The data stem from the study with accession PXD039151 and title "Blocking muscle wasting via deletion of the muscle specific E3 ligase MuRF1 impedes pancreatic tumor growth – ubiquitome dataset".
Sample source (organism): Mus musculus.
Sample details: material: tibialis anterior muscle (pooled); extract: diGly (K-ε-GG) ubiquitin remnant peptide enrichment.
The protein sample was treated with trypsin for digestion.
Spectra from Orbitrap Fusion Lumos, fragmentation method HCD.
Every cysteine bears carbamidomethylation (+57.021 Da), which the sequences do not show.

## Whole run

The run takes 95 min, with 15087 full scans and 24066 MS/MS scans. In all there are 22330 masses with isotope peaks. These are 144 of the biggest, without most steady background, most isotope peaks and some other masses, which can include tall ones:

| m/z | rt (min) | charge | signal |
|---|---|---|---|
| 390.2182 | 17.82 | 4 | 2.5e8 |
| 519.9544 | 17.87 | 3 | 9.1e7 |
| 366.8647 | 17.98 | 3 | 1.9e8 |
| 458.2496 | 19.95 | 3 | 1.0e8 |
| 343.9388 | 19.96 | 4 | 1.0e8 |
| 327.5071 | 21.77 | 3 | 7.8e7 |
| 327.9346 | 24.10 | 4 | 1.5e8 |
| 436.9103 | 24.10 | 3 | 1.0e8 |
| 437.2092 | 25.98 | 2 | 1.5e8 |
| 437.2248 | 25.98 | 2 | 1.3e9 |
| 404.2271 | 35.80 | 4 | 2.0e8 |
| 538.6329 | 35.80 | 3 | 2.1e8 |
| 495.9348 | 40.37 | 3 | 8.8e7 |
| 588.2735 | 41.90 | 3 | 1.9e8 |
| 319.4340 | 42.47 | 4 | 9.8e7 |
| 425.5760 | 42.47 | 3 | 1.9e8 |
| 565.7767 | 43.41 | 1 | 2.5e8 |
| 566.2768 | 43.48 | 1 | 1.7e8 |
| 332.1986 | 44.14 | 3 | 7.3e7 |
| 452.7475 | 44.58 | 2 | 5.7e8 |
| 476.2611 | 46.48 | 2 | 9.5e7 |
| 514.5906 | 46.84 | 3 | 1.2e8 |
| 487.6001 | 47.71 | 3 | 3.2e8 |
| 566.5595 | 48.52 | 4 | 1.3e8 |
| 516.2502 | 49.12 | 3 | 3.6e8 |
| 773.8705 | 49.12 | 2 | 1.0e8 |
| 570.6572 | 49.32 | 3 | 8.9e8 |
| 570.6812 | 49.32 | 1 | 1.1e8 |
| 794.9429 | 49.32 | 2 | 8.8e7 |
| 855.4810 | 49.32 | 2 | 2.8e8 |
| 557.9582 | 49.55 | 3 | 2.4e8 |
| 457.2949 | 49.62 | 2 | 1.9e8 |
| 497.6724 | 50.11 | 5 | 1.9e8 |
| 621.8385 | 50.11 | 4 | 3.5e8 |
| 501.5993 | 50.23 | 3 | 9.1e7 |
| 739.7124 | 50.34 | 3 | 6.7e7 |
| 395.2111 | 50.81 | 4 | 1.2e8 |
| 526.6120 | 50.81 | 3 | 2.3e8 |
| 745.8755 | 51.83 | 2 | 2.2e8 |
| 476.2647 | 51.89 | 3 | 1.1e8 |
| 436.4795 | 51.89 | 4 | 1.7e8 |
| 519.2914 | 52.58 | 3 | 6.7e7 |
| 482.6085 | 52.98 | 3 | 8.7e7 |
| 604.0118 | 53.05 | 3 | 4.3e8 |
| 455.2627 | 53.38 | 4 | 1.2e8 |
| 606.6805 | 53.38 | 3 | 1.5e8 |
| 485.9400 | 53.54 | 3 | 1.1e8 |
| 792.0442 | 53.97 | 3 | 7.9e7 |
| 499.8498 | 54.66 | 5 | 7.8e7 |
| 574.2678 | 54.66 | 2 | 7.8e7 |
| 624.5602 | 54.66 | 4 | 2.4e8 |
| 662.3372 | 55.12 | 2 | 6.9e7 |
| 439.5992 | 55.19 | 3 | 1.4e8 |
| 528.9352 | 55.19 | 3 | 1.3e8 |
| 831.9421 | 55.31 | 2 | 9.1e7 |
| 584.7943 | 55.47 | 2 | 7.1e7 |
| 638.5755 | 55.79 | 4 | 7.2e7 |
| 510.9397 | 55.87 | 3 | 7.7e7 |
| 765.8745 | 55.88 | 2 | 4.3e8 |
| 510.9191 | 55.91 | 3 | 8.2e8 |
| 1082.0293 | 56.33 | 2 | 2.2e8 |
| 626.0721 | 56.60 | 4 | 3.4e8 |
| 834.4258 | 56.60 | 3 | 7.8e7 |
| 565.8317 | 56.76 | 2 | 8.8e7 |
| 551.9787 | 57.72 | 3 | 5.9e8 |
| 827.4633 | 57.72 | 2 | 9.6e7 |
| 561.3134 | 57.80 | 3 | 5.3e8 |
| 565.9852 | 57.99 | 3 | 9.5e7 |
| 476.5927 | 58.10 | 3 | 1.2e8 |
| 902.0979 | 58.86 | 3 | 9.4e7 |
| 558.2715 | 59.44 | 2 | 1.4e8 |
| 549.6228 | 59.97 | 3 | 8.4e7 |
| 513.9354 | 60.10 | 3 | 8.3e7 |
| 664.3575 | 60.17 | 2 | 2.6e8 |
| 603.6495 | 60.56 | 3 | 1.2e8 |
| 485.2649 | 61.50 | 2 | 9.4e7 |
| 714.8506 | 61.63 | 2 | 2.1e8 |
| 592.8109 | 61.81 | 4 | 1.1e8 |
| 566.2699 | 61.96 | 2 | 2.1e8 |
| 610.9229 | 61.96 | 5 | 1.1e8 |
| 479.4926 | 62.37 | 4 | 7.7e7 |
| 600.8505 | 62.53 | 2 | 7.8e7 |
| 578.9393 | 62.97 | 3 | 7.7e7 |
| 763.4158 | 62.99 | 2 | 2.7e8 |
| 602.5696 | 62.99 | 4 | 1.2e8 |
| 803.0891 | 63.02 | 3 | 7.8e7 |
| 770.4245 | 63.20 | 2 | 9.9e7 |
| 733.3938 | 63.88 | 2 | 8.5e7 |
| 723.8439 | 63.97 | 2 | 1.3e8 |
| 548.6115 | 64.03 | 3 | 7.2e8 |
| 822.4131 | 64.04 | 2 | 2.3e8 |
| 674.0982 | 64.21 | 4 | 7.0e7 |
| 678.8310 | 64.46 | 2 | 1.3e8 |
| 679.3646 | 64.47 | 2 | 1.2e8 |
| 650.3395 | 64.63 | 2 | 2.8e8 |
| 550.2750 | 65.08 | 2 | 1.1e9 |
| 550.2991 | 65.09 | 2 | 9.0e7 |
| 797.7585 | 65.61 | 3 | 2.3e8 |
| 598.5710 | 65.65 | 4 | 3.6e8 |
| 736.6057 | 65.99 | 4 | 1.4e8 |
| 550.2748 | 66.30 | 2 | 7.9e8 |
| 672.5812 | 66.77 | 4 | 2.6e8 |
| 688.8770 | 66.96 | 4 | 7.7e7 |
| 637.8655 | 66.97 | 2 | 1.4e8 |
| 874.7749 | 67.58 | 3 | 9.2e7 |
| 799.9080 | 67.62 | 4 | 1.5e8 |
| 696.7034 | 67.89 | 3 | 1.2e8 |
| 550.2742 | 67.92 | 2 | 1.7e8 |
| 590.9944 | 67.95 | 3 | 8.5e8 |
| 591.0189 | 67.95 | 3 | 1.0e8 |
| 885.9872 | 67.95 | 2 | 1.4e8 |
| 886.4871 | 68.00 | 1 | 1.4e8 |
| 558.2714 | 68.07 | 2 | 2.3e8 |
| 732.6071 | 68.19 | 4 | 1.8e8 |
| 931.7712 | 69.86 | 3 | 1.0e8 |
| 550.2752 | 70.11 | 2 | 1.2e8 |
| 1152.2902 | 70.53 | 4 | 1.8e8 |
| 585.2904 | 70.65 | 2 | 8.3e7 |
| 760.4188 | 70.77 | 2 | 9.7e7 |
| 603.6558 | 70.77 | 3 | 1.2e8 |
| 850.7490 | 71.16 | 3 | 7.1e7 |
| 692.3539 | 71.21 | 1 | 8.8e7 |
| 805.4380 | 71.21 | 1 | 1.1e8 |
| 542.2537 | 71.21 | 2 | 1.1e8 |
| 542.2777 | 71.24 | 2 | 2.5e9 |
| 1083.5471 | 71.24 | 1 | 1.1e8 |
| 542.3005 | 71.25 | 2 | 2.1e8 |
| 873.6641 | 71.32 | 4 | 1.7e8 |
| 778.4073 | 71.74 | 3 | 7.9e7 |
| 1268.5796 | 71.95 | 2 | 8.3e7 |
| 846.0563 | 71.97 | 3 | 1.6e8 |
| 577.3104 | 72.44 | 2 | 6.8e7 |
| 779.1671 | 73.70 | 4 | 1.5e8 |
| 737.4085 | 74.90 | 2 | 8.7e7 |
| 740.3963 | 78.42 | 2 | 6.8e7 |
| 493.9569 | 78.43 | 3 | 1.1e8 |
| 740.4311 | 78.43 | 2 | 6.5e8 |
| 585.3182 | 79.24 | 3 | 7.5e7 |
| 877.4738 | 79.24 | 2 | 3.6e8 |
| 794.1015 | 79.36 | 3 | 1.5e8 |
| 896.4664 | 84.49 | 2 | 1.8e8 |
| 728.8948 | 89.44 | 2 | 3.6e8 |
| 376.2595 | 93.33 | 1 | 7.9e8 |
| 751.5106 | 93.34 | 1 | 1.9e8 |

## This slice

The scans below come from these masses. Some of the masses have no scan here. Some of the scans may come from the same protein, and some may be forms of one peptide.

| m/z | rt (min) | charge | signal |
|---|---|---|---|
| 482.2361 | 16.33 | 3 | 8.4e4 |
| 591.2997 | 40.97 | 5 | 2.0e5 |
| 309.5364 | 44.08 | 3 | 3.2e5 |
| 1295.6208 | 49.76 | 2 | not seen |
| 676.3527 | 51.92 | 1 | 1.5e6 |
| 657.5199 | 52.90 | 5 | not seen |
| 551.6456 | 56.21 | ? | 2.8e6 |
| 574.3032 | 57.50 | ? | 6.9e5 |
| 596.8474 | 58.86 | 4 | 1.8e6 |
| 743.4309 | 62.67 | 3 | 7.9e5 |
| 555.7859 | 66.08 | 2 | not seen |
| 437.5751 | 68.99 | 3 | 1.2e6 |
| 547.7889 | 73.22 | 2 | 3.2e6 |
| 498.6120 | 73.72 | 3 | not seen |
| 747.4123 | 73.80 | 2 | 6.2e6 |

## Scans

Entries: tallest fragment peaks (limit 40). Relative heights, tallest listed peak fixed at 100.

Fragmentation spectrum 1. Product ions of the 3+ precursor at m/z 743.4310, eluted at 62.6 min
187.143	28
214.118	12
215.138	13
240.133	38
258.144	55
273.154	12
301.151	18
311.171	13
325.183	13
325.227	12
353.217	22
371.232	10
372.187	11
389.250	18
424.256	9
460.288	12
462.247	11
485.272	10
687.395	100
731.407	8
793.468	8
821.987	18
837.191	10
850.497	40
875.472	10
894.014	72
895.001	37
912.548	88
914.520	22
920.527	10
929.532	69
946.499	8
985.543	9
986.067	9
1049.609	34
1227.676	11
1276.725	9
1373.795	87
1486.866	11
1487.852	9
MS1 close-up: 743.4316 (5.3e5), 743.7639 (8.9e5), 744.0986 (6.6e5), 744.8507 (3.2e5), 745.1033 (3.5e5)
Annotated peaks:
* 389.250 = y(2)
* 460.288 = y(3)
* 912.548 = y(7)
* 1049.609 = y(8)
* 1276.725 = y(10)
* 1373.795 = y(11)
* 687.395 = y(11)++
* 1486.866 = y(12)
* 793.468 = y(13)++
* 821.987 = y(14)++
* 850.497 = y(15)++
* 894.014 = y(16)++
* 929.532 = y(17)++
* 986.067 = y(18)++
* 258.144 = b(3)
* 371.232 = b(4)
* 920.527 = b(19)++
* 240.133 = b(3)-H2O
* 353.217 = b(4)-H2O
* 424.256 = b(5)-H2O
* 187.143 = int(TI-CO)
* 214.118 = int(GGV)
* 215.138 = int(TI)
* 301.151 = int(SGGV)
* 462.247 = int(PNIH)
Peptide: GVTIASGGVLPNIHPELLAK(+114.04)K [good]
Source protein: Core histone macro-H2A.1 (Macroh2a1, Q9QZQ8)

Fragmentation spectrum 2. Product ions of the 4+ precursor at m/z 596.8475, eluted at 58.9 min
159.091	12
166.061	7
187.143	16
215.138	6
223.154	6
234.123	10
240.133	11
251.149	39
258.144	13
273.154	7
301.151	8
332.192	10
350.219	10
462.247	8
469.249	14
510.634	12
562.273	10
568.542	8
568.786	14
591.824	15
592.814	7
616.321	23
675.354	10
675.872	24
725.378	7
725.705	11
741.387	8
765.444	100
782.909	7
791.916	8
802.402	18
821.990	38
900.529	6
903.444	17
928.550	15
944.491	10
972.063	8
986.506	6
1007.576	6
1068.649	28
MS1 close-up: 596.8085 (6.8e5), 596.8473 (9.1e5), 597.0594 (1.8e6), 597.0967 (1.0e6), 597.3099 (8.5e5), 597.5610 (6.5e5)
Compared with scan 1, this peptide measures about 156.09 Da heavier. Shared peaks include scan 1's b(3). Shifted by that mass, divided by the ion's charge: scan 1's y(7) to 1068.649 (y(8) here), y(11)++ to 765.444 (y(12)++ here), y(15)++ to 928.550 (y(16)++ here), y(16)++ to 972.063 (y(17)++ here), y(17)++ to 1007.576 (y(18)++ here).
Annotated peaks:
* 1068.649 = y(8)
* 765.444 = y(12)++
* 510.634 = y(12)+++
* 821.990 = y(13)++
* 928.550 = y(16)++
* 972.063 = y(17)++
* 1007.576 = y(18)++
* 258.144 = b(3)
* 240.133 = b(3)-H2O
* 301.151 = int(SGGV)
* 462.247 = int(PNIH)
Peptide: GVTIASGGVLPNIHPELLAKK(+114.04)R [tentative]; else GVTIASGGVLPNIHPELLAK(+114.04)KR [tentative]
Too few site-determining ions to place the modification firmly.
Source protein: Core histone macro-H2A.1 (Macroh2a1, Q9QZQ8)
Probably mixed in: LHVM(+15.99)YIGRPVPAMTWFHGQK/4 at m/z 596.81, with b(2) 251.149, y(3) 332.192, b(3) 350.219, y(4) 469.249, y(5) 616.321, y(6) 802.402, y(7) 903.444

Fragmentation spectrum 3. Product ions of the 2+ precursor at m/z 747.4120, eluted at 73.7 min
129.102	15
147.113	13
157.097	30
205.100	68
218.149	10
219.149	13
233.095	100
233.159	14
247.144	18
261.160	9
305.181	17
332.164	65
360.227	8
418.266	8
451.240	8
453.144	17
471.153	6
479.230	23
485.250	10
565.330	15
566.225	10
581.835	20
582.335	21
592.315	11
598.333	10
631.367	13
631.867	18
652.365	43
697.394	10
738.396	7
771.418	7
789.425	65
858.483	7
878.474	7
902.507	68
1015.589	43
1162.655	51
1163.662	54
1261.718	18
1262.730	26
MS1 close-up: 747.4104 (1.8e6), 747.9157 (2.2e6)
Annotated peaks:
* 147.113 = y(1)
* 218.149 = y(2)
* 305.181 = y(3)
* 418.266 = y(4)
* 565.330 = y(5)
* 652.365 = y(6)
* 789.425 = y(7)
* 902.507 = y(8)
* 1015.589 = y(9)
* 1162.655 = y(10)
* 581.835 = y(10)++
* 1261.718 = y(11)
* 631.367 = y(11)++
* 233.095 = b(2)
* 332.164 = b(3)
* 479.230 = b(4)
* 592.315 = b(5)
* 129.102 = y(1)-H2O
* 771.418 = y(7)-H2O
* 205.100 = a(2)
* 451.240 = a(4)
* 219.149 = int(VF-CO)
* 247.144 = int(VF)
* 261.160 = int(FI)
* 360.227 = int(VFI)
* 485.250 = int(IHSF)
* 582.335 = y(10)++ isotope
* 631.867 = y(11)++ isotope
* 1163.662 = y(10) isotope
* 1262.730 = y(11) isotope
Peptide: TMVFIIHSFLSAK [firm]
Source protein: Alpha-1-syntrophin (Snta1, Q61234)

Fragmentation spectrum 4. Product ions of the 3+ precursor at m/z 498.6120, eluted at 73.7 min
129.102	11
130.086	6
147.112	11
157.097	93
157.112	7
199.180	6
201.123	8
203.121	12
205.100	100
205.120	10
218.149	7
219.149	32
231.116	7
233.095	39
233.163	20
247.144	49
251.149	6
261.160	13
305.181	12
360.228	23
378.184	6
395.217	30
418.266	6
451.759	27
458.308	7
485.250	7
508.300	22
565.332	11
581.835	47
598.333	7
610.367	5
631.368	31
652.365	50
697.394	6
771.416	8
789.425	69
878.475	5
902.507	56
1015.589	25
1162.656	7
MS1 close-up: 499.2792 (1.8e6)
The same neutral mass as scan 3, in a different charge state and at about the same time. Recurring here: scan 3's y(5), y(6), y(7), y(8), y(9), y(10), y(10)++ and y(11)++.
Annotated peaks:
* 147.112 = y(1)
* 218.149 = y(2)
* 305.181 = y(3)
* 418.266 = y(4)
* 565.332 = y(5)
* 652.365 = y(6)
* 789.425 = y(7)
* 395.217 = y(7)++
* 902.507 = y(8)
* 451.759 = y(8)++
* 1015.589 = y(9)
* 508.300 = y(9)++
* 1162.656 = y(10)
* 581.835 = y(10)++
* 631.368 = y(11)++
* 233.095 = b(2)
* 129.102 = y(1)-H2O
* 130.086 = y(1)-NH3
* 201.123 = y(2)-NH3
* 771.416 = y(7)-H2O
* 205.100 = a(2)
* 203.121 = int(MV-CO)
* 219.149 = int(VF-CO)
* 231.116 = int(MV)
* 233.163 = int(FI-CO)
* 247.144 = int(VF)
* 251.149 = int(IH)
* 261.160 = int(FI)
* 360.228 = int(VFI)
* 378.184 = int(MVF)
* 485.250 = int(IHSF)
Peptide: TMVFIIHSFLSAK [firm]
Source protein: Alpha-1-syntrophin (Snta1, Q61234)

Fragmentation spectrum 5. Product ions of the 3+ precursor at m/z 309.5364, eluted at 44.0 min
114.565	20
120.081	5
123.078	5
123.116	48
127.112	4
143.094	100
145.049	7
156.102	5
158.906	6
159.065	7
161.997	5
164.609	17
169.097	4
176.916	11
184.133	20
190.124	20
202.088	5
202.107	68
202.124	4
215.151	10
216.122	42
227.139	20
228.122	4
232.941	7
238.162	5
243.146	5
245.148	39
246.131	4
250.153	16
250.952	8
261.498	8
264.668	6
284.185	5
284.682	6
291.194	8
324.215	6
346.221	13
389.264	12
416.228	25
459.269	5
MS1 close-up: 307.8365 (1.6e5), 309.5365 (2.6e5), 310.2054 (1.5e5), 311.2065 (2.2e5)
Annotated peaks: nothing assigned
Peptide: none found

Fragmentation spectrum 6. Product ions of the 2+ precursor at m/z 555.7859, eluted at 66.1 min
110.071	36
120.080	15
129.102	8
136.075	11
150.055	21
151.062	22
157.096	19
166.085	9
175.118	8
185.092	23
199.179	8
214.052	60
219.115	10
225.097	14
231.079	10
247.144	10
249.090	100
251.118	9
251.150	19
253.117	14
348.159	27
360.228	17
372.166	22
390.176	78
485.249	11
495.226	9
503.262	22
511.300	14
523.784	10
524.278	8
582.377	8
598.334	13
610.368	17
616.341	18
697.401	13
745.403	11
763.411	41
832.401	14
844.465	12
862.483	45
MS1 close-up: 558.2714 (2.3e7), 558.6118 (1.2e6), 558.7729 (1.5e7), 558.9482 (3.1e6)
Annotated peaks:
* 166.085 = y(1)
* 253.117 = y(2)
* 390.176 = y(3)
* 503.262 = y(4)
* 616.341 = y(5)
* 763.411 = y(6)
* 862.483 = y(7)
* 249.090 = b(2)
* 348.159 = b(3)
* 495.226 = b(4)
* 372.166 = y(3)-H2O
* 485.249 = y(4)-H2O
* 598.334 = y(5)-H2O
* 745.403 = y(6)-H2O
* 844.465 = y(7)-H2O
* 185.092 = b(2)-CH4SO
* 231.079 = b(2)-H2O
* 523.784 = p-CH4SO++
* 225.097 = int(HS)
* 247.144 = int(VF)
* 251.150 = int(IH)
* 360.228 = int(VFI)
* 511.300 = int(FIIH)
* 110.071 = Imm-H
* 120.080 = Imm-F
Peptide: TM(+15.99)VFIIHSF [firm]
Source protein: Alpha-1-syntrophin (Snta1, Q61234)

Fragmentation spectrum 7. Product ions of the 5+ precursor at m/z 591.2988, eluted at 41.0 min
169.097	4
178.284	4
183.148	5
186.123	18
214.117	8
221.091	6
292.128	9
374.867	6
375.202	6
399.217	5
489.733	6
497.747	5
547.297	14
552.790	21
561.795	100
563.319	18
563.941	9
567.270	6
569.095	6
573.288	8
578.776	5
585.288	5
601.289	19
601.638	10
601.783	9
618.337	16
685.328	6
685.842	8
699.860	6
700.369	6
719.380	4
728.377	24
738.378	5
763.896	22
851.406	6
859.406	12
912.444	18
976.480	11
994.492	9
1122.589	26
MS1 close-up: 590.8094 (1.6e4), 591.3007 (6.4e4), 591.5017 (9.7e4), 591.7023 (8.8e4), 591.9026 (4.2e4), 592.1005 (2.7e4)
Annotated peaks:
* 399.217 = y(6)++
* 912.444 = y(7)
* 1122.589 = y(9)
* 561.795 = y(9)++
* 374.867 = y(9)+++
* 618.337 = y(10)++
* 699.860 = y(11)++
* 728.377 = y(12)++
* 763.896 = y(13)++
* 214.117 = b(2)
* 585.288 = b(5)
* 859.406 = b(14)++
* 552.790 = y(9)-H2O++
* 719.380 = y(12)-H2O++
* 186.123 = a(2)
* 221.091 = int(GY)
* 292.128 = int(AGY)
* 375.202 = y(9)+++ isotope
Peptide: NVNKEHNSNFK(+114.04)AGYIPIDEDRLHK [tentative]; else NVNK(+114.04)EHNSNFKAGYIPIDEDRLHK [speculative]
Too few site-determining ions to place the modification firmly.
Source protein: Beta-sarcoglycan (Sgcb, P82349)

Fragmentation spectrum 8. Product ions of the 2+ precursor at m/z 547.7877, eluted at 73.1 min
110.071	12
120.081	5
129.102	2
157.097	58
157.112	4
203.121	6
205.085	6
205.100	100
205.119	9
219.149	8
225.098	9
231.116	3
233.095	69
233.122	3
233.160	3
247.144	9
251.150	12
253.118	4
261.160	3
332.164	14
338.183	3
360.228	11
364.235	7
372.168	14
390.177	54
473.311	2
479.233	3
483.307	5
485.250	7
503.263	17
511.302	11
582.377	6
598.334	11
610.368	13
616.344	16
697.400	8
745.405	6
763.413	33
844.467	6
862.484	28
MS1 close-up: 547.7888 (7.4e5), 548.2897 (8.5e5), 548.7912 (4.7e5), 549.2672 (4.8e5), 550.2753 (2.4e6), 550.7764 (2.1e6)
Compared with scan 6, the neutral mass is about 16.00 Da lighter. The peaks in common include that scan's y(2), y(3), y(4), y(5), y(6) and y(7). Moved by the same mass: scan 6's b(2) to 233.095, b(3) to 332.164, b(4) to 479.233.
Annotated peaks:
* 253.118 = y(2)
* 390.177 = y(3)
* 503.263 = y(4)
* 616.344 = y(5)
* 763.413 = y(6)
* 862.484 = y(7)
* 233.095 = b(2)
* 332.164 = b(3)
* 479.233 = b(4)
* 372.168 = y(3)-H2O
* 485.250 = y(4)-H2O
* 598.334 = y(5)-H2O
* 745.405 = y(6)-H2O
* 844.467 = y(7)-H2O
* 205.100 = a(2)
* 203.121 = int(MV-CO)
* 219.149 = int(VF-CO)
* 225.098 = int(HS)
* 231.116 = int(MV)
* 247.144 = int(VF)
* 251.150 = int(IH)
* 261.160 = int(FI)
* 338.183 = int(IHS)
* 360.228 = int(VFI)
* 364.235 = int(IIH)
* 473.311 = int(VFII)
* 511.302 = int(FIIH)
* 110.071 = Imm-H
* 120.081 = Imm-F
Peptide: TMVFIIHSF [firm]
Source protein: Alpha-1-syntrophin (Snta1, Q61234)

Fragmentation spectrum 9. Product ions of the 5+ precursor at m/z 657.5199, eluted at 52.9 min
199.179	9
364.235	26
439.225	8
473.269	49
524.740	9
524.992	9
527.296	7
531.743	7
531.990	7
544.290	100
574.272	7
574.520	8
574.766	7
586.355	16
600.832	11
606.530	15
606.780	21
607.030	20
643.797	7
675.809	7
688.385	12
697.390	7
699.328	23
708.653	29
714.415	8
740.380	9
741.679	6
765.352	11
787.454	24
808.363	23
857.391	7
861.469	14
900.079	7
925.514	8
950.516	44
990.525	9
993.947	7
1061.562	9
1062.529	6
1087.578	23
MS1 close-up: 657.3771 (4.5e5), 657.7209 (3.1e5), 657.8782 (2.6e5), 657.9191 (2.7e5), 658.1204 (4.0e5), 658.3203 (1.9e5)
Annotated peaks:
* 473.269 = y(4)
* 586.355 = y(5)
* 714.415 = y(6)
* 990.525 = y(8)
* 1061.562 = y(9)
* 740.380 = b(6)
* 439.225 = b(7)++
* 993.947 = b(15)++
* 708.653 = b(16)+++
* 741.679 = b(17)+++
* 765.352 = b(18)+++
* 808.363 = b(19)+++
* 857.391 = b(20)+++
* 900.079 = b(21)+++
* 697.390 = y(6)-NH3
Peptide: AREHFVHFLTQCHCYHVAEFQLPQTK [good]
Source protein: Immunoglobulin-binding protein 1 (Igbp1, Q61249)

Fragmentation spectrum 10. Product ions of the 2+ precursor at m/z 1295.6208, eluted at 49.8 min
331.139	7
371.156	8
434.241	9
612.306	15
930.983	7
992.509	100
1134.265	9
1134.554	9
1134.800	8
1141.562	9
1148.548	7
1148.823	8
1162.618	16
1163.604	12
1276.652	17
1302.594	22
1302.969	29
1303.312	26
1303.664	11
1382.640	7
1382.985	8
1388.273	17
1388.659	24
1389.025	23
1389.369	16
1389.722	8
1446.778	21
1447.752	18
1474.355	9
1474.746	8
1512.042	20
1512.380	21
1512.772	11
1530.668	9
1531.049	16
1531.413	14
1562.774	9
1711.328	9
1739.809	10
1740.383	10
Annotated peaks: nothing assigned
Peptide: no confident match

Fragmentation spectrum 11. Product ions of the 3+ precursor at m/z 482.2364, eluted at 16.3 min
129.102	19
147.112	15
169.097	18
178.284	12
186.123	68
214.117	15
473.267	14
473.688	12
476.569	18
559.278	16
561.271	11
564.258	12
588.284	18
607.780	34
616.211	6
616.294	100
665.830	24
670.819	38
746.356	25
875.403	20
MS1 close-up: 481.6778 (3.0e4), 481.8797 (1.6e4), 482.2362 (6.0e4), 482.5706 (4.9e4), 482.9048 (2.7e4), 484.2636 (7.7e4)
Annotated peaks:
* 147.112 = y(1)
* 746.356 = y(6)
* 875.403 = y(7)
* 559.278 = y(8)++
* 616.294 = y(9)++
* 665.830 = y(10)++
* 214.117 = b(2)
* 129.102 = y(1)-H2O
* 607.780 = y(9)-NH3++
* 186.123 = a(2)
* 476.569 = p-NH3+++
Peptide: NVNK(+114.04)EHNSNFK [firm]
Source protein: Beta-sarcoglycan (Sgcb, P82349)

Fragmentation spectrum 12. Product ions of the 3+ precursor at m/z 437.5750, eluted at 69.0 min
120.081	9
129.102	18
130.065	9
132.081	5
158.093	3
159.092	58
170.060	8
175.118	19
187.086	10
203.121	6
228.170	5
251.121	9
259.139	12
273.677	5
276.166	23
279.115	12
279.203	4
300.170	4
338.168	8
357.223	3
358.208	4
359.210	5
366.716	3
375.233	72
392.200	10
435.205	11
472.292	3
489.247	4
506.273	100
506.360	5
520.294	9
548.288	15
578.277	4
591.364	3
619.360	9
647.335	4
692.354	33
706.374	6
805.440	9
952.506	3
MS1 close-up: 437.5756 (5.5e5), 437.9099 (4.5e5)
Annotated peaks: nothing assigned
Peptide: unknown

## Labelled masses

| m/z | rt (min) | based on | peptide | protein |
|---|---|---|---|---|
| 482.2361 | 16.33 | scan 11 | NVNK(+114.04)EHNSNFK | Sgcb |
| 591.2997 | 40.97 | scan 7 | NVNKEHNSNFK(+114.04)AGYIPIDEDRLHK (site uncertain) | Sgcb |
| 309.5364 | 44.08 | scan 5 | no label | - |
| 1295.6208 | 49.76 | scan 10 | no label | - |
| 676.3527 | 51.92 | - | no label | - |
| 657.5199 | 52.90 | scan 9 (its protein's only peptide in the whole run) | AREHFVHFLTQCHCYHVAEFQLPQTK | Igbp1 (rests on one peptide) |
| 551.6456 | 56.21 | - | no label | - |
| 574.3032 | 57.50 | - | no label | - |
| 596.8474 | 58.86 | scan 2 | GVTIASGGVLPNIHPELLAKK(+114.04)R (site uncertain) | Macroh2a1 |
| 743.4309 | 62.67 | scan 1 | GVTIASGGVLPNIHPELLAK(+114.04)K | Macroh2a1 |
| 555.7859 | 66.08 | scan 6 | TM(+15.99)VFIIHSF | Snta1 |
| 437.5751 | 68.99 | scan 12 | no label | - |
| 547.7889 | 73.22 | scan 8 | TMVFIIHSF | Snta1 |
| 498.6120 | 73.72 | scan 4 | TMVFIIHSFLSAK | Snta1 |
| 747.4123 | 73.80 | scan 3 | TMVFIIHSFLSAK | Snta1 |

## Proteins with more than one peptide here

- Scans 1 and 2: 2 peptides of Core histone macro-H2A.1 (Macroh2a1, Q9QZQ8). These scans cover residues 97-118 of its 369 residues.
- Scans 3, 4, 6 and 8: 2 peptides of Alpha-1-syntrophin (Snta1, Q61234). These scans cover residues 483-495 of its 503 residues.
- Scans 7 and 11: 2 peptides of Beta-sarcoglycan (Sgcb, P82349). These scans cover residues 33-56 of its 320 residues.